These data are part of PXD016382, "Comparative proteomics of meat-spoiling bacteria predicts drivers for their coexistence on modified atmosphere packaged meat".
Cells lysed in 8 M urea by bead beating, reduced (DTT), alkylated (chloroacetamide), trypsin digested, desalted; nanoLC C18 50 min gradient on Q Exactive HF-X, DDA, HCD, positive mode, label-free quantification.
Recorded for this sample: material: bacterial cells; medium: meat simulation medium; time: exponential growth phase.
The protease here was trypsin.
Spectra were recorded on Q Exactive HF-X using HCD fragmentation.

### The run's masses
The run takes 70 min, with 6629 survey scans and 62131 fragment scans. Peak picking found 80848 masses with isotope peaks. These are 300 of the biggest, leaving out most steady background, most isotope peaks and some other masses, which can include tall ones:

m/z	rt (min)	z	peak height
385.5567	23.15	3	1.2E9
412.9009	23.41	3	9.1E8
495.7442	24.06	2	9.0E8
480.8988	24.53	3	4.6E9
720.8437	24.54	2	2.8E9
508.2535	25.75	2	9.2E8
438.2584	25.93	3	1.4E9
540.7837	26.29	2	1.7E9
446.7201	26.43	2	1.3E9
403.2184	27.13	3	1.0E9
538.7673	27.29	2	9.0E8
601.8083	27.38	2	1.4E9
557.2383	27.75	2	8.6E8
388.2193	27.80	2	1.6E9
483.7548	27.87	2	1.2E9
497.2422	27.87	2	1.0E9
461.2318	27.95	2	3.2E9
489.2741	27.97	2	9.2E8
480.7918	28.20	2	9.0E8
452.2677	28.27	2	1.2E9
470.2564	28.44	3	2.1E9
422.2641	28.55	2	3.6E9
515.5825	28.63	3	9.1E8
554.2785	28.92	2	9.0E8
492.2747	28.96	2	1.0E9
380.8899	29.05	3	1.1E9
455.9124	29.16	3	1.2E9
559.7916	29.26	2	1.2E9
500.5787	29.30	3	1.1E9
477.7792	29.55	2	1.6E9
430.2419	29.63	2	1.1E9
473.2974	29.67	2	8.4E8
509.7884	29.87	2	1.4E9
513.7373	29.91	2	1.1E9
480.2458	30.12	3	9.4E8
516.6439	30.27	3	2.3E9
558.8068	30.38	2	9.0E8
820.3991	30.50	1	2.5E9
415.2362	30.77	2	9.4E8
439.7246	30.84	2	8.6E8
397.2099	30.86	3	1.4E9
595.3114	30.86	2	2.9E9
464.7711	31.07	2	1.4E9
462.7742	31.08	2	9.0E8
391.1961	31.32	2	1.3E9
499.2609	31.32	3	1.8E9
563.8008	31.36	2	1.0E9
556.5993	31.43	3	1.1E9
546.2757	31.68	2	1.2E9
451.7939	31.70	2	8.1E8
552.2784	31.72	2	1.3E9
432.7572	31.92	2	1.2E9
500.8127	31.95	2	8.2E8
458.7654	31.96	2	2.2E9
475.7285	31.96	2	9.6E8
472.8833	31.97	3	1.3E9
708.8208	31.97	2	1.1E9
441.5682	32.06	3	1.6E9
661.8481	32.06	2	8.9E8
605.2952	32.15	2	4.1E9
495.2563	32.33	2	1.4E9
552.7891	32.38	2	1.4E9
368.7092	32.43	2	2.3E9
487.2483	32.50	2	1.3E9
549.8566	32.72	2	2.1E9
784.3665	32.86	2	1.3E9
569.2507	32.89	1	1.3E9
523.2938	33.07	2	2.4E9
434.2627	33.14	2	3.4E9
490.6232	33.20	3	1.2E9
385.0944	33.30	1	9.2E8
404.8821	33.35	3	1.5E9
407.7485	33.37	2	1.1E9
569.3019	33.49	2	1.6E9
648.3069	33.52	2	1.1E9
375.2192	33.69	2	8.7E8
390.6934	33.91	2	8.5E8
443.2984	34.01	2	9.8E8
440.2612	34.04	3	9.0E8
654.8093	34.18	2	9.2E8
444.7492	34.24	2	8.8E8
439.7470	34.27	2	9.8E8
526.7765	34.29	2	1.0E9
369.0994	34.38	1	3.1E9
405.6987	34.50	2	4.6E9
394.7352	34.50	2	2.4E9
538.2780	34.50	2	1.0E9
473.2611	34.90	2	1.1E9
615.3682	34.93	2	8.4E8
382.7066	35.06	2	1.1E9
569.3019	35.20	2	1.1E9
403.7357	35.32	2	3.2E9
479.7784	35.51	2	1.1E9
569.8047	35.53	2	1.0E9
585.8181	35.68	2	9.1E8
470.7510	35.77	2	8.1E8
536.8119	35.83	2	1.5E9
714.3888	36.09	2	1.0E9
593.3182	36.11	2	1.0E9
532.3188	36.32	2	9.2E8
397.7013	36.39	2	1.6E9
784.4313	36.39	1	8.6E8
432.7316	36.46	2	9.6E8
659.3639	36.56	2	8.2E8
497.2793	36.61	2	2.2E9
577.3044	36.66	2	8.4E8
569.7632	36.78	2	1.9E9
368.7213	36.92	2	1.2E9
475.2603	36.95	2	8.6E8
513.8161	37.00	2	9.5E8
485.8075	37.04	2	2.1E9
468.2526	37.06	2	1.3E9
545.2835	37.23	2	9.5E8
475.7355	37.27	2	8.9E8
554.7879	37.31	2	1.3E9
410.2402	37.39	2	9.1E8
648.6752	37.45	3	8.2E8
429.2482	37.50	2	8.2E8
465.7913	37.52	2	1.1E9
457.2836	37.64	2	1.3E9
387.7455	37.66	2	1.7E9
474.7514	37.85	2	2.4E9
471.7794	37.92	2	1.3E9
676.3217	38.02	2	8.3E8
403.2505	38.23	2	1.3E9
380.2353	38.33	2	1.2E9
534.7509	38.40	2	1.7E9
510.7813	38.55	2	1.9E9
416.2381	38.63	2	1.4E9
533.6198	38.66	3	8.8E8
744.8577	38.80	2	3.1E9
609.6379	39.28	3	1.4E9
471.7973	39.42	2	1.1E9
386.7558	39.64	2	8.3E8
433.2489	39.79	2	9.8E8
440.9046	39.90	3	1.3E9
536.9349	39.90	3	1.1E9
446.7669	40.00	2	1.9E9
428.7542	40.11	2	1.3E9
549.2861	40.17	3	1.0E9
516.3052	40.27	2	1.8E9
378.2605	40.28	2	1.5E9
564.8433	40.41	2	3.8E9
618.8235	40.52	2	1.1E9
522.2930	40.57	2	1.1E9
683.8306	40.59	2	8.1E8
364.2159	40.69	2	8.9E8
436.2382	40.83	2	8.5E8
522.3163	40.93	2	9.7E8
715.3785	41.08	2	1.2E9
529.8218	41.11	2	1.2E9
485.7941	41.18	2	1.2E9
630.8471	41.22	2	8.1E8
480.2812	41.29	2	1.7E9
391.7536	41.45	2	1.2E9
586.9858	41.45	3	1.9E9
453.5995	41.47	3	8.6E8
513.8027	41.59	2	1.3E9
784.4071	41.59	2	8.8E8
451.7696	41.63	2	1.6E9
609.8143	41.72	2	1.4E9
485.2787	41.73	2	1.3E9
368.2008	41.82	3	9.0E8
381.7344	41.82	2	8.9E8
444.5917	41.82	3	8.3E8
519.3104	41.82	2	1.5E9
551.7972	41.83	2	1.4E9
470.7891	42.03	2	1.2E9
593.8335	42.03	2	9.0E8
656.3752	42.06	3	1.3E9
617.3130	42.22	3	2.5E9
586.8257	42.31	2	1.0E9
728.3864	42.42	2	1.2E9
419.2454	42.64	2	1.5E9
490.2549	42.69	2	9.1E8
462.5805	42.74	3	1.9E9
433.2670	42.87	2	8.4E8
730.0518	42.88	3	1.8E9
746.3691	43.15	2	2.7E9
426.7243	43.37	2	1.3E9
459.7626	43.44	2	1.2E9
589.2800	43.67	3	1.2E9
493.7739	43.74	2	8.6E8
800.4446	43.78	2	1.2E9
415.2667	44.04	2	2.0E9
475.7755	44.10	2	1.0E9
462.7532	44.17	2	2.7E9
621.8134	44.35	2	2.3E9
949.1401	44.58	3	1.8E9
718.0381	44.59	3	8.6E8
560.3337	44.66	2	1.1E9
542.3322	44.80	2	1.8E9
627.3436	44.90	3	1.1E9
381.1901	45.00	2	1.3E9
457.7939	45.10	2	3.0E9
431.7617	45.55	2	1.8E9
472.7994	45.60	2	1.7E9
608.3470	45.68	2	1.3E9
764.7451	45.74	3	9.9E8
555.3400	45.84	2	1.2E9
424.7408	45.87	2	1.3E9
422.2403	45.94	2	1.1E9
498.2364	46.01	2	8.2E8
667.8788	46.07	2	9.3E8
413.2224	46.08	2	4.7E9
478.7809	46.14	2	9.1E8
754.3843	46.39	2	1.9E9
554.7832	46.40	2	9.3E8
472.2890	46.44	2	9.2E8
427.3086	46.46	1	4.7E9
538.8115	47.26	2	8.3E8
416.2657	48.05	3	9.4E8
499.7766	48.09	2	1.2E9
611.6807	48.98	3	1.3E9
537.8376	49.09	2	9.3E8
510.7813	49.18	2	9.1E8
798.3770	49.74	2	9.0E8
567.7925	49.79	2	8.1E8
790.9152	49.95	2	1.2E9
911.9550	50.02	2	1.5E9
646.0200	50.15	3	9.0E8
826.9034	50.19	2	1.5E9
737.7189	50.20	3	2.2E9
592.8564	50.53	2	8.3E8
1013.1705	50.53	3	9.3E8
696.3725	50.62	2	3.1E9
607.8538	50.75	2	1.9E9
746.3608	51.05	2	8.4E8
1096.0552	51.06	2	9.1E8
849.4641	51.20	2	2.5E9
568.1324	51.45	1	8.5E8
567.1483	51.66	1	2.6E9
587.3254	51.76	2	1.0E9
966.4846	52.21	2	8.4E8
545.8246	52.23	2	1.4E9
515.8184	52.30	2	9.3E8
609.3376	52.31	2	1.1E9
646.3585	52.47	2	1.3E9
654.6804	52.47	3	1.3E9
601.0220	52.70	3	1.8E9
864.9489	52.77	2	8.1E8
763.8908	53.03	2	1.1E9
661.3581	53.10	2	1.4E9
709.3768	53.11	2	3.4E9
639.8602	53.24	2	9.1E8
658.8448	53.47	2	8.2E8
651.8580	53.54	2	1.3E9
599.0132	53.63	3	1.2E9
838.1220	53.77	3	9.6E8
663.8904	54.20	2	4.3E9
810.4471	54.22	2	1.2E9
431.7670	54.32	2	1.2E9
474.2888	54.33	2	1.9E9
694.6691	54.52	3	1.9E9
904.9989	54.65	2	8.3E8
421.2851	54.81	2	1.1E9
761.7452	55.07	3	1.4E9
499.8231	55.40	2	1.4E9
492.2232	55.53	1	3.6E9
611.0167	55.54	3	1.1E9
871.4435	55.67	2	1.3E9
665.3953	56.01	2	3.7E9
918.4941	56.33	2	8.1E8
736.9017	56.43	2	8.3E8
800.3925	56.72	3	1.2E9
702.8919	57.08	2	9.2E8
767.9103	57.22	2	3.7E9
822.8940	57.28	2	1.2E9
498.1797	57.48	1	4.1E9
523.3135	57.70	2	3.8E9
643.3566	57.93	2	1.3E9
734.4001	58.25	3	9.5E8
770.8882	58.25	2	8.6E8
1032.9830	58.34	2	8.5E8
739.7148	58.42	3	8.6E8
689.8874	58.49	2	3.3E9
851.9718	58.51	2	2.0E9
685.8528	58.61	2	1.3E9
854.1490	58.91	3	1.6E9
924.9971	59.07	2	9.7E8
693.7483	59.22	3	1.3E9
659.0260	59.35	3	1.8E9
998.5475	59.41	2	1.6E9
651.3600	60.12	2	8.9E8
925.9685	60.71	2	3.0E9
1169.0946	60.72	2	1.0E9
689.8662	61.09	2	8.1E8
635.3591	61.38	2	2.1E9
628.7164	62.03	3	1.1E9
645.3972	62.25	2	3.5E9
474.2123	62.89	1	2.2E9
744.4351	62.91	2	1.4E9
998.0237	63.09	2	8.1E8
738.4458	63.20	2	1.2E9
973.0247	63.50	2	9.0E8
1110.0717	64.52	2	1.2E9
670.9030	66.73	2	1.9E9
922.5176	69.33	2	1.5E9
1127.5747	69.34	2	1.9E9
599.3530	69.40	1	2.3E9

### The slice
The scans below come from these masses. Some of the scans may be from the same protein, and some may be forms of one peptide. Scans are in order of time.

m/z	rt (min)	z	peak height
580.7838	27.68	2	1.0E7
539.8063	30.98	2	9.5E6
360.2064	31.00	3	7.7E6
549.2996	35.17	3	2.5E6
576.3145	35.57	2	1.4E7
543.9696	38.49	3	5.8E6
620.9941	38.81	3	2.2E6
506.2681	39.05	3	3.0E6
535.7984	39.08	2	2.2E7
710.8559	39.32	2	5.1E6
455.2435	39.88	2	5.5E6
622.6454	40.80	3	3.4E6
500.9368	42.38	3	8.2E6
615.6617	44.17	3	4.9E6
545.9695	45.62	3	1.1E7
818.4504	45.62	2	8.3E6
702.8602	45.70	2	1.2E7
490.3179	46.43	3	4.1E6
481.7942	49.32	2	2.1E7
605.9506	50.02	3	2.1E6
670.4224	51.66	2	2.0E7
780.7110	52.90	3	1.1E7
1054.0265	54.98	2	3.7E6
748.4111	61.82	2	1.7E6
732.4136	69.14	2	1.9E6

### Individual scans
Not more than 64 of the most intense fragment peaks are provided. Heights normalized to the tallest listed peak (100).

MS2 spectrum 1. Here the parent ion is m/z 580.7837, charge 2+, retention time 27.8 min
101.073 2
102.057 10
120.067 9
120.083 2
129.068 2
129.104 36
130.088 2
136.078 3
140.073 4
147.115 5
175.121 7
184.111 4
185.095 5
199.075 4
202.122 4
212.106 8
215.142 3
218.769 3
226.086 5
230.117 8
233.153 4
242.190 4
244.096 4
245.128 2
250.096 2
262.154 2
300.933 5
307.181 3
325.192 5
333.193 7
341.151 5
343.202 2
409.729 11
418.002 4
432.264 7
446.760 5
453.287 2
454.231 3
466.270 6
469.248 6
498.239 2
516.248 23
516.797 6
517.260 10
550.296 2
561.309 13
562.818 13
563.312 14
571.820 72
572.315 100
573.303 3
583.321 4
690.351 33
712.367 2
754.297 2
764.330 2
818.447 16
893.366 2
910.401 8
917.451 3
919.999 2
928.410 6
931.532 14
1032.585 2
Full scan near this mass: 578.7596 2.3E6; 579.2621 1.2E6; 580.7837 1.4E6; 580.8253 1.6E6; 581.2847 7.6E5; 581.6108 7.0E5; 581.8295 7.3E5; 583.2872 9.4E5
Top hit: ENSEKPNELT
Assignment confidence: strong
Protein: GNAT family N-acetyltransferase (RAK27_17445, A0AAW9JXU0)
Ions assigned:
m/z 102.057: a1
m/z 120.067: y1
m/z 910.401: b8-H2O
m/z 928.410: b8
m/z 226.086: b2-H2O
m/z 233.153: y2
m/z 244.096: b2
m/z 917.451: y8
m/z 215.142: y2-H2O
m/z 573.303: y5
Likely interfering peptide: QTLKEEVASR (2+), giving y1 175.121, b2 230.117, y2 262.154, y3 333.193, b3 343.202, y4 432.264, y5 561.309, y6 690.351, y7 818.447, y8 931.532, y9 1032.585

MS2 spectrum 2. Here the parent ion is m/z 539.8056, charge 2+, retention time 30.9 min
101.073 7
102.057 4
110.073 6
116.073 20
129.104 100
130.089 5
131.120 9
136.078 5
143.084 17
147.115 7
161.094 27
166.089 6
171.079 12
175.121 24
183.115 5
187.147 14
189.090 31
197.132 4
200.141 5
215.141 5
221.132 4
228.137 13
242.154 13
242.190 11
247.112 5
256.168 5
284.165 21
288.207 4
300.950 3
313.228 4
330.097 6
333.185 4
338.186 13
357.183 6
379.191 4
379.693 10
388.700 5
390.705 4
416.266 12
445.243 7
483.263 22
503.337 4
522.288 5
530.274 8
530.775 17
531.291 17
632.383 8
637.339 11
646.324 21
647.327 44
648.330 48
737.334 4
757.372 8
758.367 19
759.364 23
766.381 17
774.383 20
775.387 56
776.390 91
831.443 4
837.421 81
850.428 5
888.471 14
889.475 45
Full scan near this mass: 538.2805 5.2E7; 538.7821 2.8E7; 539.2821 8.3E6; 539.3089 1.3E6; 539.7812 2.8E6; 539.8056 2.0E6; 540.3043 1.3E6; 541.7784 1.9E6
Top hit: LKAEVAEYR
Assignment confidence: very strong
Protein: Chorismate synthase (aroC, A0AAW9K5P3)
Ions assigned:
m/z 837.421: y7
m/z 175.121: y1
m/z 483.263: y8 2+
m/z 766.381: y6
m/z 531.291: precursor-NH3 2+
m/z 338.186: y2
m/z 242.190: b2
m/z 637.339: y5
m/z 136.078: imm Y
m/z 102.057: imm E
m/z 313.228: b3

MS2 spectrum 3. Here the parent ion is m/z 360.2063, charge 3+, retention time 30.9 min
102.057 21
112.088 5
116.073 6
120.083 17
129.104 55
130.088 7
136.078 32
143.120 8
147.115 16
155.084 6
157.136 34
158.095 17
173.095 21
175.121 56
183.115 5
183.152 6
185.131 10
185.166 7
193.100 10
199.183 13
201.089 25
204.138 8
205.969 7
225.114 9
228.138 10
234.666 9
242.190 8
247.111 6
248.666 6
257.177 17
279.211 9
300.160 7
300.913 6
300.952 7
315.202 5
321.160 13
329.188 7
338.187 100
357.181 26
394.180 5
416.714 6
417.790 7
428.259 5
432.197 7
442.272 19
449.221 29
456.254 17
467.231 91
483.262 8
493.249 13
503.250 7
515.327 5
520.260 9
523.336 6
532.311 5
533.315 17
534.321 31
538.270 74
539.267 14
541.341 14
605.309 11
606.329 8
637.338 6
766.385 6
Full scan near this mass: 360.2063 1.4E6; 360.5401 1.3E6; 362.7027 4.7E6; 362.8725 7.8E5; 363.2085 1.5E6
Same neutral mass as scan 2, in a different charge state and at about the same time. Recurring here: that scan's b2, y1, y2, y5, y6 and y8 2+.
Top hit: LKAEVAEYR
Assignment confidence: very strong
Protein: Chorismate synthase (aroC, A0AAW9K5P3)
Ions assigned:
m/z 338.187: y2
m/z 467.231: y3
m/z 538.270: y4
m/z 175.121: y1
m/z 136.078: imm Y
m/z 449.221: y3-H2O
m/z 201.089: int(AE)
m/z 173.095: int(AE-CO)
m/z 102.057: imm E
m/z 442.272: b4
m/z 158.095: y1-NH3
m/z 541.341: b5
m/z 321.160: y2-NH3
m/z 520.260: y4-H2O
m/z 225.114: y3-H2O 2+
m/z 483.262: y8 2+
m/z 242.190: b2
m/z 300.160: int(AEV)
m/z 329.188: int(KAE)
m/z 523.336: b5-H2O
m/z 766.385: y6
m/z 637.338: y5
m/z 112.088: imm R-NH3
m/z 428.259: int(KAEV)

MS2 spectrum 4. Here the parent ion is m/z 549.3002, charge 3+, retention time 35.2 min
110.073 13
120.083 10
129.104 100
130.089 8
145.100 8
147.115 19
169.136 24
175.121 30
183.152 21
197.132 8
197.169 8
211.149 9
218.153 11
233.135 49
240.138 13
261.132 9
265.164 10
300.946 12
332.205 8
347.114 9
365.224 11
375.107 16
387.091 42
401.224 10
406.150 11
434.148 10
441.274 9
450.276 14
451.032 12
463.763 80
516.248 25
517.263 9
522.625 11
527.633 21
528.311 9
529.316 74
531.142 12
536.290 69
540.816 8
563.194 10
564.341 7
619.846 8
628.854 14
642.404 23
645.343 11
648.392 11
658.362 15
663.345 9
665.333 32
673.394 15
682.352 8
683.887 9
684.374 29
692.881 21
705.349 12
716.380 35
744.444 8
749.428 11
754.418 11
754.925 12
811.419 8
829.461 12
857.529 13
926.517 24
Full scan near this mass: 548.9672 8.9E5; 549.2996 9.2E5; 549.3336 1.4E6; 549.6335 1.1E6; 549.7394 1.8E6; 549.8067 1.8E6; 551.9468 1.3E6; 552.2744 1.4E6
Top hit: M(ox)LQELDEKLPERK selected as M+1
Assignment confidence: very strong
Protein: GNAT family N-acetyltransferase (RAK27_17445, A0AAW9JXU0)
Ions assigned:
m/z 129.104: y1-H2O
m/z 529.316: y4
m/z 233.135: a2
m/z 684.374: y11-NH3 2+
m/z 642.404: y5
m/z 527.633: precursor-CH4SO 3+
m/z 692.881: y11 2+
m/z 147.115: y1
m/z 450.276: y7 2+
m/z 628.854: y10 2+
m/z 749.428: y12 2+
m/z 265.164: y4 2+
m/z 441.274: y7-H2O 2+
m/z 261.132: b2
m/z 197.132: b2-CH4SO
m/z 130.089: y1-NH3
m/z 682.352: b6-CH4SO
m/z 619.846: y10-H2O 2+

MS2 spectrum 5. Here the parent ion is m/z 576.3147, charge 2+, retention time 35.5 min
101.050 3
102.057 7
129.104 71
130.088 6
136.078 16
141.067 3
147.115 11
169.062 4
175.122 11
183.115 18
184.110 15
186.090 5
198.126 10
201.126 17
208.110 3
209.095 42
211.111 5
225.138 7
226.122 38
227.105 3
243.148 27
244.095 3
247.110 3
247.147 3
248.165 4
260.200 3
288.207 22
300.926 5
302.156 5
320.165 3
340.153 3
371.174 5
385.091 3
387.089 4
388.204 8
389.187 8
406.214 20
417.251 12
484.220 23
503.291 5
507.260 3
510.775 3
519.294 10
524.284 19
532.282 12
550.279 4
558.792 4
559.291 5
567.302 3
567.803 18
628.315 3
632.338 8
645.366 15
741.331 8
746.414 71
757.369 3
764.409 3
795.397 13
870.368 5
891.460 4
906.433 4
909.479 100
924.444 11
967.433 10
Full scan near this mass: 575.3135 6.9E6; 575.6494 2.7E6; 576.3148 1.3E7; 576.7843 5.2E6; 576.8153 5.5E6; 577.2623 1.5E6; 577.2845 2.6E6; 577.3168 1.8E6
Top hit: NKYTIDEIR
Assignment confidence: very strong
Protein: Chorismate synthase (aroC, A0AAW9K5P3)
Ions assigned:
m/z 909.479: y7
m/z 746.414: y6
m/z 226.122: b2-NH3
m/z 243.148: b2
m/z 288.207: y2
m/z 406.214: b3
m/z 567.803: precursor-NH3 2+
m/z 136.078: imm Y
m/z 645.366: y5
m/z 417.251: y3
m/z 532.282: y4
m/z 175.122: y1
m/z 519.294: y8 2+
m/z 388.204: b3-H2O
m/z 389.187: b3-NH3
m/z 225.138: b2-H2O
m/z 102.057: imm E
m/z 507.260: b4
m/z 510.775: y8-NH3 2+
Likely interfering peptide: EVEYENEIK (2+), giving y1 147.115, y2 260.200, y4 503.291, y5 632.338, y6 795.397, y7 924.444

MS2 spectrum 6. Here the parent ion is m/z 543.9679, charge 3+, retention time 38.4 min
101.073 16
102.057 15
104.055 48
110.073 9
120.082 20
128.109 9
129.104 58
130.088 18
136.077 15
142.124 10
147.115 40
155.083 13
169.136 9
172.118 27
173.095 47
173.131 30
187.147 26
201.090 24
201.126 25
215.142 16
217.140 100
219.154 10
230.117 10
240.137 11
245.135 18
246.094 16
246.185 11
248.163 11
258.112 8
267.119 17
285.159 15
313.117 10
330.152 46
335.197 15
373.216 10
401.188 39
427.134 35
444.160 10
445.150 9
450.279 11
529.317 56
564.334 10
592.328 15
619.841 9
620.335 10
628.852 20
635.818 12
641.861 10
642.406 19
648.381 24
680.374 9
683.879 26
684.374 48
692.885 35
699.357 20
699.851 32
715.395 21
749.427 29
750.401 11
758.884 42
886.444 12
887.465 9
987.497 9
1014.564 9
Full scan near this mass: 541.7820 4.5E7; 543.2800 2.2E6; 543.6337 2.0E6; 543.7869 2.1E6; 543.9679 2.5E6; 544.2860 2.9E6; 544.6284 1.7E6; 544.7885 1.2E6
Top hit: MLQELDEKLPERK selected as M+1
Assignment confidence: very strong
Protein: GNAT family N-acetyltransferase (RAK27_17445, A0AAW9JXU0)
Ions assigned:
m/z 217.140: a2
m/z 129.104: y1-H2O
m/z 529.317: y4
m/z 104.055: imm M
m/z 684.374: y11-NH3 2+
m/z 147.115: y1
m/z 692.885: y11 2+
m/z 749.427: y12 2+
m/z 683.879: y11-H2O 2+
m/z 628.852: y10 2+
m/z 642.406: y5
m/z 130.088: y1-NH3
m/z 245.135: b2
m/z 101.073: imm Q
m/z 102.057: imm E
m/z 450.279: y7 2+
m/z 564.334: y9 2+
m/z 620.335: y10-NH3 2+
m/z 1014.564: y8
m/z 987.497: b8

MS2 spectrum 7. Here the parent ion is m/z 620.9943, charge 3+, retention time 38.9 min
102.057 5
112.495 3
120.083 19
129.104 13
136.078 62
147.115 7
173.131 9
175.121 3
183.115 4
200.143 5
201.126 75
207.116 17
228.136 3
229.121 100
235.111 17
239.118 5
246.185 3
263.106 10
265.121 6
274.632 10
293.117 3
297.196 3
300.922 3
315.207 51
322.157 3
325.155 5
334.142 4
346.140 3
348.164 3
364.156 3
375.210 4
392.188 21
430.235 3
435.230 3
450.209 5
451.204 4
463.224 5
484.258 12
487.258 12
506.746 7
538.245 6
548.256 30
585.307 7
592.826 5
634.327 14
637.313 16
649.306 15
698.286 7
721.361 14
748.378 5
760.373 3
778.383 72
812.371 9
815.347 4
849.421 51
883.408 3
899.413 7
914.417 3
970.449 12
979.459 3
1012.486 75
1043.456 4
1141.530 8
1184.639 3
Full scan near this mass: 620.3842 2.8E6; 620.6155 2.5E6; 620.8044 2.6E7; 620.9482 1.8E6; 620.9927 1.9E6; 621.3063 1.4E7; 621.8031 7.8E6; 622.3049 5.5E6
Top hit: TVM(ox)SIEPIEEEKVGQR
Assignment confidence: strong
Protein: Chorismate synthase (aroC, A0AAW9K5P3)
Ions assigned:
m/z 201.126: b2
m/z 173.131: a2
m/z 102.057: imm E
m/z 592.826: y10 2+
m/z 183.115: b2-H2O
m/z 1184.639: y10
m/z 175.121: y1
m/z 348.164: b3
Likely interfering peptide: VEYAGSFGDPAK (2+), giving y1 147.115, b2 229.121, y3 315.207, b3 392.188, y4 430.235, b4 463.224, y5 487.258, y6 634.327, y7 721.361, y8 778.383, y9 849.421, y10 1012.486, y11 1141.530

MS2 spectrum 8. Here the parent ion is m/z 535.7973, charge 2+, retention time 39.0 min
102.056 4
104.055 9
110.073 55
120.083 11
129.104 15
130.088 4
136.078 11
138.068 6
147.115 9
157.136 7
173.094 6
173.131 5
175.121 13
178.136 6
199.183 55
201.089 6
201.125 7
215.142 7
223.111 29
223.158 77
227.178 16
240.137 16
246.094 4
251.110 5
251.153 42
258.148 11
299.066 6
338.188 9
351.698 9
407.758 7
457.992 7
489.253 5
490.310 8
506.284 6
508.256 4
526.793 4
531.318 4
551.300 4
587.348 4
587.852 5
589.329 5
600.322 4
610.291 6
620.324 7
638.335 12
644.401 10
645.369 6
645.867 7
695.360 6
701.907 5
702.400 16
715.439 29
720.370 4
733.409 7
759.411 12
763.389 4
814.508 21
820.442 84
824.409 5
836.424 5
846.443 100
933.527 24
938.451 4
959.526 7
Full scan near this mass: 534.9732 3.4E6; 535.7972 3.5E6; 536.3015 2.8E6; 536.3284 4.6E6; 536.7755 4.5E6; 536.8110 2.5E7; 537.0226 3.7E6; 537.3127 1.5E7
Top hit: HISINPSFR
Assignment confidence: very strong
Protein: GNAT family N-acetyltransferase (RAK27_17445, A0AAW9JXU0)
Ions assigned:
m/z 820.442: y7
m/z 223.158: a2
m/z 110.073: imm H
m/z 251.153: b2
m/z 933.527: y8
m/z 175.121: y1
m/z 120.083: imm F
m/z 338.188: b3
m/z 733.409: y6
m/z 620.324: y5
m/z 506.284: y4
m/z 489.253: y4-NH3
m/z 526.793: precursor-H2O 2+

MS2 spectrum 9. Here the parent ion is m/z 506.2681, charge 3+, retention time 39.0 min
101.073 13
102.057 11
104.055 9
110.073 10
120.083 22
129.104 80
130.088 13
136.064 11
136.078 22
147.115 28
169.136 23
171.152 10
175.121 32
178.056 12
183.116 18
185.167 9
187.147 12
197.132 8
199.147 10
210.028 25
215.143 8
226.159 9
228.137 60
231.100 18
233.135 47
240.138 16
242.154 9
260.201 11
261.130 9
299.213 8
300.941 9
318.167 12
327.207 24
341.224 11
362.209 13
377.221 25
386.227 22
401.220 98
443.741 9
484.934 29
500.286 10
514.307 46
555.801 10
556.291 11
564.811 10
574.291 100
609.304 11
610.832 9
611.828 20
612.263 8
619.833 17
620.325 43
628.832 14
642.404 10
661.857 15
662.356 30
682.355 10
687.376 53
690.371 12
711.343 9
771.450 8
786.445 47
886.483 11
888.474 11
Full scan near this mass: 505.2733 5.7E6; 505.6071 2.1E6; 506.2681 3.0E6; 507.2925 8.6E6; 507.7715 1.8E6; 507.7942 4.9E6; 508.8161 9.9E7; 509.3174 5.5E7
Top hit: M(ox)LQELDEKLPER
Assignment confidence: very strong
Protein: GNAT family N-acetyltransferase (RAK27_17445, A0AAW9JXU0)
Ions assigned:
m/z 401.220: y3
m/z 233.135: a2
m/z 514.307: y4
m/z 620.325: y10-NH3 2+
m/z 175.121: y1
m/z 484.934: precursor-CH4SO 3+
m/z 377.221: y6-H2O 2+
m/z 386.227: y6 2+
m/z 619.833: y10-H2O 2+
m/z 628.832: y10 2+
m/z 101.073: imm Q
m/z 886.483: y7
m/z 102.057: imm E
m/z 556.291: y9-NH3 2+
m/z 682.355: b6-CH4SO
m/z 555.801: y9-H2O 2+
m/z 500.286: y8 2+
m/z 642.404: y5
m/z 564.811: y9 2+
m/z 261.130: b2
m/z 104.055: imm M
m/z 443.741: y7 2+
m/z 771.450: y6
m/z 197.132: b2-CH4SO

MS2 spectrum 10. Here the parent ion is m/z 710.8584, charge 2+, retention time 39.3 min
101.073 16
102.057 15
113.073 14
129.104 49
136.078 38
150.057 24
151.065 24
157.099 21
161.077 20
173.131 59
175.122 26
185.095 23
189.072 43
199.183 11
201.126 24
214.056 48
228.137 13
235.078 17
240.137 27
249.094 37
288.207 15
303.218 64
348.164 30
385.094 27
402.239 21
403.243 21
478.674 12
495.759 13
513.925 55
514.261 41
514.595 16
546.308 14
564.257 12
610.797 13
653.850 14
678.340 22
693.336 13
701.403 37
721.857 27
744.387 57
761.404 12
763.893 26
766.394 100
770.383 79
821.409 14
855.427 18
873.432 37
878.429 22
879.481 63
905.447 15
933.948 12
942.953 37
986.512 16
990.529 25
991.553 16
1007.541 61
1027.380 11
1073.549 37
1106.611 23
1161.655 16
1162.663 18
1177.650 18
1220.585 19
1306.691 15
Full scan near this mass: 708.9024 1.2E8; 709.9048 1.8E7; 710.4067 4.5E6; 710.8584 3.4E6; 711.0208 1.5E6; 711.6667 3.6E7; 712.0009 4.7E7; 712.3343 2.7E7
Relative to scan 7, the neutral mass is about 440.26 Da lighter. The peaks in common include that scan's b2 and b3. Moved by the same mass: that scan's y10 to 744.387 (y6 here).
Top hit: TVM(ox)SIEPIEEEK
Assignment confidence: strong
Protein: Chorismate synthase (aroC, A0AAW9K5P3)
Ions assigned:
m/z 173.131: a2
m/z 744.387: y6
m/z 129.104: y1-H2O
m/z 1073.549: y9
m/z 873.432: y7
m/z 348.164: b3
m/z 201.126: b2
m/z 1220.585: y10
m/z 855.427: y7-H2O
m/z 986.512: y8
m/z 102.057: imm E
m/z 610.797: y10 2+

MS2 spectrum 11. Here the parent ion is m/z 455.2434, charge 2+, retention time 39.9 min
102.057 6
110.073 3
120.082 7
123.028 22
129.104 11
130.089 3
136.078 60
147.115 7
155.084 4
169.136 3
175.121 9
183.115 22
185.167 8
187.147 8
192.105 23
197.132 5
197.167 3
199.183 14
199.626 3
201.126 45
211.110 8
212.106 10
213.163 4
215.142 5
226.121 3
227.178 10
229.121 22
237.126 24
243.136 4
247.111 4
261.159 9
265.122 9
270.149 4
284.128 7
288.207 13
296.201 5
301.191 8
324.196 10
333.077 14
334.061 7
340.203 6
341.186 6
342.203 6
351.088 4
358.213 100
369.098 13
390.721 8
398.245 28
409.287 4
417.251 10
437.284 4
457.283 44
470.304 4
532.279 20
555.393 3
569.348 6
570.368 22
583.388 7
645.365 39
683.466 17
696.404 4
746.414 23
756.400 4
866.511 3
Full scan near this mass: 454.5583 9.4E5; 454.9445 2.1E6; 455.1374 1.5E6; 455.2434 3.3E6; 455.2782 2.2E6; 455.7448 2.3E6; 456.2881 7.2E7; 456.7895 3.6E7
Relative to scan 5, the neutral mass is about 242.14 Da lighter. The peaks in common include that scan's y1, y2, y3, y4, y5 and y6. Moved by the same mass: scan 5's b4 to 265.122 (b2 here).
Top hit: YTIDEIR
Assignment confidence: very strong
Protein: Chorismate synthase (aroC, A0AAW9K5P3)
Ions assigned:
m/z 136.078: imm Y
m/z 645.365: y5
m/z 237.126: a2
m/z 746.414: y6
m/z 532.279: y4
m/z 288.207: y2
m/z 417.251: y3
m/z 265.122: b2
m/z 175.121: y1
m/z 102.057: imm E
m/z 247.111: b2-H2O

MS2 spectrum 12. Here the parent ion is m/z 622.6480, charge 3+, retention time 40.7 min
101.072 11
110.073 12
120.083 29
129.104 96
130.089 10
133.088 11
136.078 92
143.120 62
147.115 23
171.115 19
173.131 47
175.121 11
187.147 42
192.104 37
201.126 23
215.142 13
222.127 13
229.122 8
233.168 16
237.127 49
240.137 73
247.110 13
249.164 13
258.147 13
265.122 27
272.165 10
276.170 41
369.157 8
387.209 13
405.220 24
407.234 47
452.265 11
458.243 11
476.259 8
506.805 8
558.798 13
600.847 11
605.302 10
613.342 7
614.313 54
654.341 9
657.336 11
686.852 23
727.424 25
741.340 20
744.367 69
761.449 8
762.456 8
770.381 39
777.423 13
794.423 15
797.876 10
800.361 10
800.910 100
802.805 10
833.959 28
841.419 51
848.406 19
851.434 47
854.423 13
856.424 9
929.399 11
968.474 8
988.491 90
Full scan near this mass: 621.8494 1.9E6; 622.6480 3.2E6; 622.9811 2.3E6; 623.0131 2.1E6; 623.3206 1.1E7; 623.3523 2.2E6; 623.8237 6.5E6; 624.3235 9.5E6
Top hit: YTIDEIREGSENSPVR selected as M+1
Assignment confidence: strong
Protein: Chorismate synthase (aroC, A0AAW9K5P3)
Ions assigned:
m/z 800.910: y14 2+
m/z 136.078: imm Y
m/z 744.367: y13 2+
m/z 237.127: a2
m/z 851.434: y15 2+
m/z 265.122: b2
m/z 686.852: y12 2+
m/z 247.110: b2-H2O
m/z 175.121: y1

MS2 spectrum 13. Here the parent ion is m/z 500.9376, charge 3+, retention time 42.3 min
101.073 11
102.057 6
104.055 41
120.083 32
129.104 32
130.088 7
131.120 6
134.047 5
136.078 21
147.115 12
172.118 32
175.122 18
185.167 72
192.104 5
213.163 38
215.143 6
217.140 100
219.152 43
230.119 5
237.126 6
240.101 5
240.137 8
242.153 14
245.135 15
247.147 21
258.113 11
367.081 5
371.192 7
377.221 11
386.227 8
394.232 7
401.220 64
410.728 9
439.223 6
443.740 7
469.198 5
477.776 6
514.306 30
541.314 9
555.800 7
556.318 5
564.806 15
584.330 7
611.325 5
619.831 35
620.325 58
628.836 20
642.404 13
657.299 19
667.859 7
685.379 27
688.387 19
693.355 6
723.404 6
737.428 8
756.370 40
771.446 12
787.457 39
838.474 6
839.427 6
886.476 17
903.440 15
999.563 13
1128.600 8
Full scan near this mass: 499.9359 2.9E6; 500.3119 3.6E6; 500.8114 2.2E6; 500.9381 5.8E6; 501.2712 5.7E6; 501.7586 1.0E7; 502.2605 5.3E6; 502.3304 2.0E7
Relative to scan 9, the neutral mass is about 15.99 Da lighter. The peaks in common include scan 9's y4, y5, y6, y6 2+, y7, y7 2+, y9 2+ and y10 2+. Moved by the same mass: scan 9's b2 to 245.135.
Top hit: MLQELDEKLPER
Assignment confidence: very strong
Protein: GNAT family N-acetyltransferase (RAK27_17445, A0AAW9JXU0)
Ions assigned:
m/z 217.140: a2
m/z 401.220: y3
m/z 620.325: y10-NH3 2+
m/z 104.055: imm M
m/z 619.831: y10-H2O 2+
m/z 514.306: y4
m/z 685.379: y11 2+
m/z 628.836: y10 2+
m/z 175.122: y1
m/z 886.476: y7
m/z 564.806: y9 2+
m/z 245.135: b2
m/z 242.153: int(LQ)
m/z 642.404: y5
m/z 999.563: y8
m/z 771.446: y6
m/z 101.073: imm Q
m/z 258.113: int(QE)
m/z 377.221: y6-H2O 2+
m/z 386.227: y6 2+
m/z 1128.600: y9
m/z 443.740: y7 2+
m/z 555.800: y9-H2O 2+
m/z 102.057: imm E
m/z 240.101: int(QE-H2O)
m/z 230.119: int(QE-CO)
Likely interfering peptide: VFVSMYEK (2+), giving y1 147.115, b2 247.147, y3 439.223, y5 657.299, y6 756.370, y7 903.440

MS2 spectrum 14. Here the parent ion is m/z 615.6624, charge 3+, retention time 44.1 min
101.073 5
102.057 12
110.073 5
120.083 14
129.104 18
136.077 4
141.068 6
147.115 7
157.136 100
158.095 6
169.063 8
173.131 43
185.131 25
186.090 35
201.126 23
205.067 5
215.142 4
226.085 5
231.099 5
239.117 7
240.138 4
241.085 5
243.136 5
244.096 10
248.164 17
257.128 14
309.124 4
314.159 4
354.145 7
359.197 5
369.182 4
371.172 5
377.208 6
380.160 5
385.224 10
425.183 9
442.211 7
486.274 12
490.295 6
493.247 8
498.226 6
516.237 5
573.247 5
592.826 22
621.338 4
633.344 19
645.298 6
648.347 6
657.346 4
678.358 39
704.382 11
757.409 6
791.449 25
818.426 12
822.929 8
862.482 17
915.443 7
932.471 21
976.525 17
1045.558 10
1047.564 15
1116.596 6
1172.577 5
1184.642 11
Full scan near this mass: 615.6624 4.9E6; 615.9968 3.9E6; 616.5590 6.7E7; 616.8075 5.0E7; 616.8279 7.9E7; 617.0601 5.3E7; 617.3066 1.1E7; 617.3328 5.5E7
Against scan 7, this peptide measures about 16.00 Da lighter. Recurring here: that scan's b2, y10 and y10 2+.
Top hit: TVMSIEPIEEEKVGQR
Assignment confidence: strong
Protein: Chorismate synthase (aroC, A0AAW9K5P3)
Ions assigned:
m/z 173.131: a2
m/z 201.126: b2
m/z 592.826: y10 2+
m/z 102.057: imm E
m/z 1184.642: y10
m/z 822.929: y14 2+
m/z 648.347: y11-H2O 2+
m/z 757.409: y13 2+
m/z 158.095: y1-NH3
m/z 101.073: imm Q
m/z 657.346: y11 2+
m/z 314.159: b3-H2O
Likely interfering peptide: AIEEKEFQENEALNNAFTHTK (4+), giving y1 147.115, b2 185.131, y2 248.164, y3 385.224, y4 486.274, y5 633.344, y6 704.382, y7 818.426, y8 932.471, y9 1045.558, y10 1116.596

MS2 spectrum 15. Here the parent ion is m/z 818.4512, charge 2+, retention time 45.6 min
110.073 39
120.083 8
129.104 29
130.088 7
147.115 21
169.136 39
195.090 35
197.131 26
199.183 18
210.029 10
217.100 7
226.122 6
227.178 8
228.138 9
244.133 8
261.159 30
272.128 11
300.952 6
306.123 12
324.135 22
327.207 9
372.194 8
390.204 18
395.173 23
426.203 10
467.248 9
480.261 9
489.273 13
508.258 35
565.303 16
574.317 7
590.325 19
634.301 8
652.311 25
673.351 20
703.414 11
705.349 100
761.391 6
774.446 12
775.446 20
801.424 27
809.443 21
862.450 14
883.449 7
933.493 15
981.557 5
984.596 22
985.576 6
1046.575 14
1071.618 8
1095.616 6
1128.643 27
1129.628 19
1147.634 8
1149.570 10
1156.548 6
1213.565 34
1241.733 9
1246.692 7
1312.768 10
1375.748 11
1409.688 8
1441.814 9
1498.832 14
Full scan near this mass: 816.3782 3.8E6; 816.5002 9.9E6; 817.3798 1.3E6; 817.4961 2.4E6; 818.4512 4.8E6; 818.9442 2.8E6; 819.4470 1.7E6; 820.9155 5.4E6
Top hit: HGEALGSPIALTVENK
Assignment confidence: very strong
Protein: Chorismate synthase (aroC, A0AAW9K5P3)
Ions assigned:
m/z 110.073: imm H
m/z 508.258: b5
m/z 195.090: b2
m/z 261.159: y2
m/z 129.104: y1-H2O
m/z 1128.643: y11
m/z 652.311: b7
m/z 395.173: b4
m/z 324.135: b3
m/z 147.115: y1
m/z 809.443: precursor-H2O 2+
m/z 590.325: y5
m/z 390.204: y3
m/z 933.493: b10
m/z 1498.832: y15
m/z 862.450: b9
m/z 1046.575: b11
m/z 489.273: y4
m/z 774.446: y7
m/z 306.123: b3-H2O
m/z 703.414: y6
m/z 1375.748: b14
m/z 1312.768: y13
m/z 480.261: a5
m/z 467.248: b10 2+
m/z 1241.733: y12
m/z 1441.814: y14
m/z 372.194: y3-H2O
m/z 1071.618: y10
m/z 1147.634: b12
m/z 244.133: y2-NH3
m/z 634.301: b7-H2O
m/z 574.317: b12 2+
m/z 130.088: y1-NH3
m/z 1246.692: b13

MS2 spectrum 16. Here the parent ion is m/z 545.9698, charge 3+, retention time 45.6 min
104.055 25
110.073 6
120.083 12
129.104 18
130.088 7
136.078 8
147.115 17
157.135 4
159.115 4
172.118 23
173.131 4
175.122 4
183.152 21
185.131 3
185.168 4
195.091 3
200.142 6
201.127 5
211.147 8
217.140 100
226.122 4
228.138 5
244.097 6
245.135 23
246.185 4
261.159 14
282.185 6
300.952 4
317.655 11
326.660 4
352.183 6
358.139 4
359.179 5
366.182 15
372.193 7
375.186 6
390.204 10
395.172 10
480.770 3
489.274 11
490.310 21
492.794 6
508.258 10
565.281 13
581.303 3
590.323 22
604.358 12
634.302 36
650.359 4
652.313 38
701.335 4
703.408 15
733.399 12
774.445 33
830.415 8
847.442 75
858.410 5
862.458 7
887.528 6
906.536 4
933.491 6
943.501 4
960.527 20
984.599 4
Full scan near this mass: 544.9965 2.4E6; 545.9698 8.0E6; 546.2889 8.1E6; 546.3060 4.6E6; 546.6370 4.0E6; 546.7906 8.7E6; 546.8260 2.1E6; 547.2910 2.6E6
Same neutral mass as scan 15, in a different charge state and at about the same time. Recurring here: that scan's b10, y1, y2, y3, y4, y5, y6 and y7.
Top hit: HGEALGSPIALTVENK
Assignment confidence: very strong
Protein: Chorismate synthase (aroC, A0AAW9K5P3)
Ions assigned:
m/z 652.313: b7
m/z 634.302: b7-H2O
m/z 774.445: y7
m/z 590.323: y5
m/z 183.152: int(PI-CO)
m/z 129.104: y1-H2O
m/z 147.115: y1
m/z 703.408: y6
m/z 366.182: b8-H2O 2+
m/z 261.159: y2
m/z 565.281: b6
m/z 489.274: y4
m/z 317.655: b7-H2O 2+
m/z 508.258: b5
m/z 395.172: b4
m/z 390.204: y3
m/z 211.147: int(PI)
m/z 372.193: y3-H2O
m/z 130.088: y1-NH3
m/z 862.458: b9
m/z 375.186: b8 2+
m/z 492.794: y9 2+
m/z 244.097: int(EN)
m/z 933.491: b10
m/z 110.073: imm H
m/z 887.528: y8
m/z 282.185: int(PIA)
m/z 201.127: int(TV)
m/z 157.135: int(AL-CO)
m/z 326.660: b7 2+
m/z 173.131: int(TV-CO)
m/z 185.131: int(AL)
m/z 195.091: b2
Likely interfering peptide: MLNENPFVK (2+), giving b2 245.135, y2 246.185, b3 359.179, y4 490.310, y6 733.399, y7 847.442, y8 960.527

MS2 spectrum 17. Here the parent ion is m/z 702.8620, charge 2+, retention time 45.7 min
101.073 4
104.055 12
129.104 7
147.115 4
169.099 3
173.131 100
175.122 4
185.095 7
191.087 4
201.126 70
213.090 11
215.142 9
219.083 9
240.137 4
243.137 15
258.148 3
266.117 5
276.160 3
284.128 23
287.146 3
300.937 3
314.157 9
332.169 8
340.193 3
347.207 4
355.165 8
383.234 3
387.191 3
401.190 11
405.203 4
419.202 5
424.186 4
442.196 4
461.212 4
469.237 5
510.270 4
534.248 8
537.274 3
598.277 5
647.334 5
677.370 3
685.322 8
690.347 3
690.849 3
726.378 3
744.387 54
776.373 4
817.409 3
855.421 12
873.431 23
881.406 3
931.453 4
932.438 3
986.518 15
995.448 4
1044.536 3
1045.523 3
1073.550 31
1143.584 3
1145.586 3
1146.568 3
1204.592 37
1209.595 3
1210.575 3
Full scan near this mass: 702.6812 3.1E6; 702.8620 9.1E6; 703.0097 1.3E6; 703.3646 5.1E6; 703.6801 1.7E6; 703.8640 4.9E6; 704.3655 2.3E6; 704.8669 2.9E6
Compared with scan 10, this peptide measures about 15.99 Da lighter. Shared peaks include that scan's b2, y6, y7, y8 and y9. Shifted by that mass: scan 10's b3 to 332.169, y10 to 1204.592.
Top hit: TVMSIEPIEEEK
Assignment confidence: very strong
Protein: Chorismate synthase (aroC, A0AAW9K5P3)
Ions assigned:
m/z 173.131: a2
m/z 201.126: b2
m/z 744.387: y6
m/z 1204.592: y10
m/z 1073.550: y9
m/z 873.431: y7
m/z 243.137: int(IE)
m/z 986.518: y8
m/z 104.055: imm M
m/z 855.421: y7-H2O
m/z 401.190: b4-H2O
m/z 314.157: b3-H2O
m/z 219.083: int(MS)
m/z 215.142: int(IE-CO)
m/z 332.169: b3
m/z 534.248: y4
m/z 129.104: y1-H2O
m/z 419.202: b4
m/z 598.277: int(PIEEE)
m/z 469.237: int(EPIE)
m/z 647.334: y5
m/z 405.203: y3
m/z 147.115: y1
m/z 461.212: int(MSIE)
m/z 191.087: int(MS-CO)
m/z 340.193: int(IEP)
m/z 276.160: y2
m/z 387.191: y3-H2O
m/z 537.274: y9 2+
m/z 258.148: y2-H2O
m/z 726.378: y6-H2O

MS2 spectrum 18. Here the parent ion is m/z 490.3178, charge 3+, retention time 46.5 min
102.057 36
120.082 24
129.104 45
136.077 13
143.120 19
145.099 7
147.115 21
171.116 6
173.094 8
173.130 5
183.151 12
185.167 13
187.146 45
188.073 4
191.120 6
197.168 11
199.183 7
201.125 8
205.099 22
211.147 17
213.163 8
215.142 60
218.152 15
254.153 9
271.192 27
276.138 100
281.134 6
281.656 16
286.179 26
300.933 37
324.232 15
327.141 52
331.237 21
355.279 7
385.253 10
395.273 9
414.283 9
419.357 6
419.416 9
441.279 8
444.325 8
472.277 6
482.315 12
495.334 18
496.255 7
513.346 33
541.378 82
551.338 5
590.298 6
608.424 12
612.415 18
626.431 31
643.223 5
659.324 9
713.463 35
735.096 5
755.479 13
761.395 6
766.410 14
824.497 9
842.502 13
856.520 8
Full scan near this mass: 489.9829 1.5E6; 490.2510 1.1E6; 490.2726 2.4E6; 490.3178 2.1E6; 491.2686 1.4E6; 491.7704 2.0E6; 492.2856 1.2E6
Top hit: KIIGTLETAPIIAK selected as M+1
Assignment confidence: very strong
Protein: GNAT family N-acetyltransferase (RAK27_17445, A0AAW9JXU0)
Ions assigned:
m/z 541.378: y5
m/z 129.104: y1-H2O
m/z 102.057: imm E
m/z 713.463: y7
m/z 513.346: b5
m/z 626.431: b6
m/z 271.192: y5 2+
m/z 331.237: y3
m/z 147.115: y1
m/z 495.334: b5-H2O
m/z 612.415: y6
m/z 324.232: int(PII)
m/z 218.152: y2
m/z 755.479: b7
m/z 842.502: y8
m/z 608.424: b6-H2O
m/z 824.497: y8-H2O
m/z 395.273: b4-NH3
m/z 444.325: y4
m/z 201.125: y2-NH3
m/z 856.520: b8
m/z 355.279: b3

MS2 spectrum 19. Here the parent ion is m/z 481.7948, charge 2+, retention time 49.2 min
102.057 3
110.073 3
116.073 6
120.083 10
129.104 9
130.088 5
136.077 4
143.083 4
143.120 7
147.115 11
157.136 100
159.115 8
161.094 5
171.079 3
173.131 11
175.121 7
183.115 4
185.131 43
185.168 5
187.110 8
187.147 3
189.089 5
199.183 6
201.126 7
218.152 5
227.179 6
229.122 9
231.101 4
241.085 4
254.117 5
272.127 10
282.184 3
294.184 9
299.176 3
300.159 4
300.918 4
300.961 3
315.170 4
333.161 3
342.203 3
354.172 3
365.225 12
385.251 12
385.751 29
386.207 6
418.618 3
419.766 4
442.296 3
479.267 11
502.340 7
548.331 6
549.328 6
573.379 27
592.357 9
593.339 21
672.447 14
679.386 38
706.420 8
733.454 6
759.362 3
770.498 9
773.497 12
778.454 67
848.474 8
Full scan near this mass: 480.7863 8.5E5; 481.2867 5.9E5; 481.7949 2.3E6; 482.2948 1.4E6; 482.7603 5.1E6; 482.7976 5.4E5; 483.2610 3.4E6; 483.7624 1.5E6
Top hit: AIVSINAFK
Assignment confidence: very strong
Protein: Chorismate synthase (aroC, A0AAW9K5P3)
Ions assigned:
m/z 157.136: a2
m/z 778.454: y7
m/z 185.131: b2
m/z 679.386: y6
m/z 365.225: y3
m/z 147.115: y1
m/z 173.131: int(SI-CO)
m/z 479.267: y4
m/z 120.083: imm F
m/z 294.184: y2
m/z 592.357: y5
m/z 129.104: y1-H2O
m/z 187.110: int(VS)
m/z 159.115: int(VS-CO)
m/z 201.126: int(SI)
m/z 386.207: int(SINA)
m/z 130.088: y1-NH3
m/z 315.170: int(SIN)
m/z 183.115: int(SI-H2O)
m/z 299.176: int(INA)
m/z 333.161: int(NAF)

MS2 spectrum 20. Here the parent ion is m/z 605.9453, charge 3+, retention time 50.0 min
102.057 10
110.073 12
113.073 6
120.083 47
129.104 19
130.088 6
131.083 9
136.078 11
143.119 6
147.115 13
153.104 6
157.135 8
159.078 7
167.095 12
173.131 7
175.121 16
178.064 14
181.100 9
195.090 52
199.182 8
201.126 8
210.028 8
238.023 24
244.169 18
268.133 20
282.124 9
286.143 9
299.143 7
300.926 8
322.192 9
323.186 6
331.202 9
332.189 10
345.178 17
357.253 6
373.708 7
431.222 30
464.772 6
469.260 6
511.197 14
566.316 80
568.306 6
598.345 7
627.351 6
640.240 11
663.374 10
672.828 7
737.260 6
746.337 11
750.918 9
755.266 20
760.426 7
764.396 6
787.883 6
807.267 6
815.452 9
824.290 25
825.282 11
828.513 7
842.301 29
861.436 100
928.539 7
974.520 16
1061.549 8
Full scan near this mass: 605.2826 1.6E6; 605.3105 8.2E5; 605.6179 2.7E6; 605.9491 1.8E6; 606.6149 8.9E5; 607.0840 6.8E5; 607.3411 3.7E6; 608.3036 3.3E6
Top hit: none found

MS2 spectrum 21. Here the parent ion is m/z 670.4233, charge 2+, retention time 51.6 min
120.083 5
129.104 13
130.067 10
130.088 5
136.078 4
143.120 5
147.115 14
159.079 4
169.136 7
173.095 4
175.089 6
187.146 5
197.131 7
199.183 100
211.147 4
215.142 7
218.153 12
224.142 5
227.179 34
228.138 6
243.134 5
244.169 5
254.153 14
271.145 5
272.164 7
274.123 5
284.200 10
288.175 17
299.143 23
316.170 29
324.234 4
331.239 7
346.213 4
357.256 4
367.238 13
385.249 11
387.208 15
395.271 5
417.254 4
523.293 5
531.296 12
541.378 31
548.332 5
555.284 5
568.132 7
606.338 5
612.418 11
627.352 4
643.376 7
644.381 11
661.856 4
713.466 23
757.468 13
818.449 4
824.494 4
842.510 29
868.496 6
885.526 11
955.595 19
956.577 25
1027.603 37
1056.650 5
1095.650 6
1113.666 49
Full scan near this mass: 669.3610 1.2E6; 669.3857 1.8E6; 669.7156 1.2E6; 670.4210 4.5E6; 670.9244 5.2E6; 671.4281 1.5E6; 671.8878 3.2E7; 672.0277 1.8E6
Top hit: IIGTLETAPIIAK
Assignment confidence: very strong
Protein: GNAT family N-acetyltransferase (RAK27_17445, A0AAW9JXU0)
Ions assigned:
m/z 199.183: a2
m/z 1113.666: y11
m/z 227.179: b2
m/z 541.378: y5
m/z 842.510: y8
m/z 713.466: y7
m/z 955.595: y9
m/z 147.115: y1
m/z 254.153: int(IGT-H2O)
m/z 129.104: y1-H2O
m/z 367.238: b4-H2O
m/z 218.153: y2
m/z 612.418: y6
m/z 385.249: b4
m/z 284.200: b3
m/z 215.142: int(TL)
m/z 331.239: y3
m/z 272.164: int(IGT)
m/z 197.131: int(TL-H2O)
m/z 1095.650: y11-H2O
m/z 548.332: y11-H2O 2+
m/z 1056.650: y10
m/z 130.088: y1-NH3
m/z 187.146: int(TL-CO)
m/z 395.271: int(APII)
m/z 824.494: y8-H2O
m/z 211.147: int(PI)
m/z 324.234: int(PII)
m/z 173.095: int(TA)
m/z 357.256: a4
m/z 159.079: int(GT)

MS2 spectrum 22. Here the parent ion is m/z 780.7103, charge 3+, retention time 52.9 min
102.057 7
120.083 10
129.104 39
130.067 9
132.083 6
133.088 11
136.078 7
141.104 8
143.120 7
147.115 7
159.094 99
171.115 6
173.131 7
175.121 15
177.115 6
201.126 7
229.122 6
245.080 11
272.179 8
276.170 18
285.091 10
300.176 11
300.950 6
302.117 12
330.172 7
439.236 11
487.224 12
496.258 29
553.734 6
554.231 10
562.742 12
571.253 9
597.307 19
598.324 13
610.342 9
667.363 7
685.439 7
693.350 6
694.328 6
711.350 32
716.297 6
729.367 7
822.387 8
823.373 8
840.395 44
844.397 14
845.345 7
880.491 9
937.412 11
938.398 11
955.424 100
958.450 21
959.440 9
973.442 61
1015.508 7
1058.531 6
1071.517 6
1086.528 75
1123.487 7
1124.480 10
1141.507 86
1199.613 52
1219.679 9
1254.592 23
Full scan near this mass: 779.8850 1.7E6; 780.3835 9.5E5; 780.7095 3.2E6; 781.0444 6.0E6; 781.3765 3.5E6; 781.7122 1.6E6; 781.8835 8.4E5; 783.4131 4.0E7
Top hit: KPGSEVMDEILWDENTGYTR
Assignment confidence: very strong
Protein: Chorismate synthase (aroC, A0AAW9K5P3)
Ions assigned:
m/z 955.424: y8
m/z 159.094: imm W
m/z 1141.507: y9
m/z 1086.528: b10
m/z 973.442: b9
m/z 1199.613: b11
m/z 840.395: y7
m/z 711.350: y6
m/z 496.258: y4
m/z 1254.592: y10
m/z 597.307: y5
m/z 276.170: y2
m/z 175.121: y1
m/z 844.397: b8
m/z 598.324: b6
m/z 562.742: y9-NH3 2+
m/z 302.117: int(WD)
m/z 487.224: b9 2+
m/z 133.088: b3-H2O 2+
m/z 245.080: int(DE)
m/z 938.398: y8-NH3
m/z 300.176: int(LW)
m/z 937.412: y8-H2O
m/z 439.236: y3
m/z 1124.480: y9-NH3
m/z 571.253: y9 2+
m/z 822.387: y7-H2O
m/z 272.179: int(LW-CO)
m/z 823.373: y7-NH3
m/z 729.367: b7
m/z 201.126: int(EV-CO)
m/z 102.057: imm E
m/z 1123.487: y9-H2O
m/z 136.078: imm Y
m/z 229.122: int(EV)
m/z 1058.531: a10
m/z 693.350: b12 2+
m/z 694.328: y6-NH3

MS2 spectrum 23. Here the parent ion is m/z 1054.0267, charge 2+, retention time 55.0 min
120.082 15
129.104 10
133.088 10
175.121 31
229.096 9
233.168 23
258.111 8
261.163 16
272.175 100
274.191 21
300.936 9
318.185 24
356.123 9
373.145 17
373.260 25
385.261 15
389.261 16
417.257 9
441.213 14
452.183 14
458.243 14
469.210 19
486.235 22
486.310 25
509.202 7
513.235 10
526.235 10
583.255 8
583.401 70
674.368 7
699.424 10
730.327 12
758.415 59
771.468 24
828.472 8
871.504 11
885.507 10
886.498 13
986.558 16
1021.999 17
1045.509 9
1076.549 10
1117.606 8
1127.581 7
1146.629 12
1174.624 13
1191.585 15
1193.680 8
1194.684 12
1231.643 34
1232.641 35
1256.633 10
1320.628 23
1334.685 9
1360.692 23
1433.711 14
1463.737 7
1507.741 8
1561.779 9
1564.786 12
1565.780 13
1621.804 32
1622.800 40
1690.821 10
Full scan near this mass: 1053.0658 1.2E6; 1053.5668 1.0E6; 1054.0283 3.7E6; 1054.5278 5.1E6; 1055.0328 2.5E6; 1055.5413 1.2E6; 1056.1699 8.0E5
Top hit: GSNNLGGFEGGMTNGMPIVVR
Assignment confidence: very strong
Protein: Chorismate synthase (aroC, A0AAW9K5P3)
Ions assigned:
m/z 583.401: y5
m/z 1622.800: y16 isotope
m/z 1232.641: y12 isotope
m/z 1231.643: y12
m/z 1621.804: y16
m/z 175.121: y1
m/z 373.260: y3
m/z 771.468: y7
m/z 1360.692: y13
m/z 486.235: b5
m/z 274.191: y2
m/z 469.210: b5-NH3
m/z 373.145: b4
m/z 986.558: y9
m/z 120.082: imm F
m/z 458.243: a5
m/z 1565.780: y15 isotope
m/z 1174.624: y11
m/z 1564.786: y15
m/z 730.327: b8-NH3
m/z 526.235: b6-NH3
m/z 885.507: y8
m/z 1045.509: precursor-NH3 2+
m/z 356.123: b4-NH3
m/z 583.255: b7-NH3
m/z 1117.606: y10
m/z 1507.741: y14
Likely interfering peptide: ISQDTVEGMGFAIPSNDVVK (2+), giving y7 758.415, y8 871.504, y11 1146.629, y14 1463.737

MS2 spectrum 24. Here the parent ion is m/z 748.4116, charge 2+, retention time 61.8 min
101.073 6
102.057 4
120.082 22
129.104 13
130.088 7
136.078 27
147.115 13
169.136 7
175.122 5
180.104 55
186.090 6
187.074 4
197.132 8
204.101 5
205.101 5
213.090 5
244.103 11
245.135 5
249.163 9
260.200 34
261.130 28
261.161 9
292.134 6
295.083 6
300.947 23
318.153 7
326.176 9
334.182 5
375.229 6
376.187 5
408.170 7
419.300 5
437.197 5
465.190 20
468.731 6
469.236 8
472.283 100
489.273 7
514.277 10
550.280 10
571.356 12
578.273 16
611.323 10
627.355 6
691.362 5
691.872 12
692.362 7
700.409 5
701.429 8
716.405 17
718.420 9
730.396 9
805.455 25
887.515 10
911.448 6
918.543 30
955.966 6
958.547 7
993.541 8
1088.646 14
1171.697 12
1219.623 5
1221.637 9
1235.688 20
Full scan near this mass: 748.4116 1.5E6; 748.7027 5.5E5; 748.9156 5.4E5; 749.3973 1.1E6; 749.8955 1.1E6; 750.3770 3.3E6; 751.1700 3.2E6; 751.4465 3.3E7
Top hit: IM(ox)M(ox)GLLSFVPDLK
Assignment confidence: very strong
Protein: GNAT family N-acetyltransferase (RAK27_17445, A0AAW9JXU0)
Ions assigned:
m/z 472.283: y4
m/z 260.200: y2
m/z 918.543: y8
m/z 261.130: b2
m/z 805.455: y7
m/z 120.082: imm F
m/z 465.190: b4
m/z 1235.688: y11
m/z 716.405: precursor-CH4SO 2+
m/z 578.273: b5
m/z 1088.646: y10
m/z 129.104: y1-H2O
m/z 147.115: y1
m/z 691.872: y12 2+
m/z 571.356: y5
m/z 550.280: a5
m/z 514.277: b5-CH4SO
m/z 718.420: y6
m/z 326.176: int(PDL)
m/z 197.132: b2-CH4SO
m/z 318.153: int(M(ox)GL)
m/z 408.170: b3
m/z 130.088: y1-NH3
m/z 375.229: y3
m/z 295.083: int(M(ox)M(ox))
m/z 691.362: b6
m/z 213.090: int(PD)
m/z 334.182: int(SFV)
m/z 700.409: y6-H2O
m/z 437.197: a4

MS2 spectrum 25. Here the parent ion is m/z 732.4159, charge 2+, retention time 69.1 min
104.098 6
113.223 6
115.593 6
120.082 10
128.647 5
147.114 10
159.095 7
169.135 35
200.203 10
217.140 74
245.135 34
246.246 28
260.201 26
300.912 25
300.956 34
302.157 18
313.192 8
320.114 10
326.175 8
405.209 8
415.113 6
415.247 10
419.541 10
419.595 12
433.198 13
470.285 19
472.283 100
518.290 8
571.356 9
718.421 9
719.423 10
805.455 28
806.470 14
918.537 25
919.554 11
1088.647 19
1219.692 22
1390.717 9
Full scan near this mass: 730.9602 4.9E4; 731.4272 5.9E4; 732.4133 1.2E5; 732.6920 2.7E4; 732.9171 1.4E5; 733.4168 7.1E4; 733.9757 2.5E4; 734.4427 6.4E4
Compared with scan 24, the neutral mass is about 31.99 Da lighter. Recurring here: scan 24's y1, y2, y4, y5, y6, y7, y8 and y10. Shifted by that mass: scan 24's b4 to 433.198.
Top hit: IMMGLLSFVPDLK
Assignment confidence: very strong
Protein: GNAT family N-acetyltransferase (RAK27_17445, A0AAW9JXU0)
Ions assigned:
m/z 472.283: y4
m/z 217.140: a2
m/z 245.135: b2
m/z 805.455: y7
m/z 260.201: y2
m/z 918.537: y8
m/z 1219.692: y11
m/z 1088.647: y10
m/z 302.157: int(MGL)
m/z 433.198: b4
m/z 147.114: y1
m/z 120.082: imm F
m/z 320.114: int(MMG)
m/z 571.356: y5
m/z 718.421: y6
m/z 326.175: int(PDL)

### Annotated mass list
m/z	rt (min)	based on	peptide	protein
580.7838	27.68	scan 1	ENSEKPNELT	GNAT family N-acetyltransferase (A0AAW9JXU0)
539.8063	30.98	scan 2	LKAEVAEYR	aroC
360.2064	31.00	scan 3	LKAEVAEYR	aroC
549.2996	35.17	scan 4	M(ox)LQELDEKLPERK selected as M+1	GNAT family N-acetyltransferase (A0AAW9JXU0)
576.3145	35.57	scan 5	NKYTIDEIR	aroC
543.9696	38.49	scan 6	MLQELDEKLPERK selected as M+1	GNAT family N-acetyltransferase (A0AAW9JXU0)
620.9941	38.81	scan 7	TVM(ox)SIEPIEEEKVGQR	aroC
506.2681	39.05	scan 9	M(ox)LQELDEKLPER	GNAT family N-acetyltransferase (A0AAW9JXU0)
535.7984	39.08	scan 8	HISINPSFR	GNAT family N-acetyltransferase (A0AAW9JXU0)
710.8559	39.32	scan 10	TVM(ox)SIEPIEEEK	aroC
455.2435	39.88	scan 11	YTIDEIR	aroC
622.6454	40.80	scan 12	YTIDEIREGSENSPVR selected as M+1	aroC
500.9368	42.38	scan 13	MLQELDEKLPER	GNAT family N-acetyltransferase (A0AAW9JXU0)
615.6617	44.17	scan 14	TVMSIEPIEEEKVGQR	aroC
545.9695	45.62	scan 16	HGEALGSPIALTVENK	aroC
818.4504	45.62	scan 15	HGEALGSPIALTVENK	aroC
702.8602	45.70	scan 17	TVMSIEPIEEEK	aroC
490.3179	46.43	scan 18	KIIGTLETAPIIAK selected as M+1	GNAT family N-acetyltransferase (A0AAW9JXU0)
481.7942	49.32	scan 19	AIVSINAFK	aroC
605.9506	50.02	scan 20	unassigned	-
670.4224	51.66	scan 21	IIGTLETAPIIAK	GNAT family N-acetyltransferase (A0AAW9JXU0)
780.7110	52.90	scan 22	KPGSEVMDEILWDENTGYTR	aroC
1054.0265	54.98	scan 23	GSNNLGGFEGGMTNGMPIVVR	aroC
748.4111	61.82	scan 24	IM(ox)M(ox)GLLSFVPDLK	GNAT family N-acetyltransferase (A0AAW9JXU0)
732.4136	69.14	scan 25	IMMGLLSFVPDLK	GNAT family N-acetyltransferase (A0AAW9JXU0)

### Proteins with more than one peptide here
- Scans 1, 4, 6, 8, 9, 13, 18, 21, 24 and 25: 7 peptides of GNAT family N-acetyltransferase (RAK27_17445, A0AAW9JXU0). These scans cover residues 12-24, 72-80, 88-113 and 119-128 of its 128 residues.
- Scans 2, 3, 5, 7, 10, 11, 12, 14, 15, 16, 17, 19, 22 and 23: 10 peptides of Chorismate synthase (aroC, A0AAW9K5P3). These scans cover residues 64-79, 86-101, 173-190, 246-254, 267-307 and 374-382 of its 388 residues.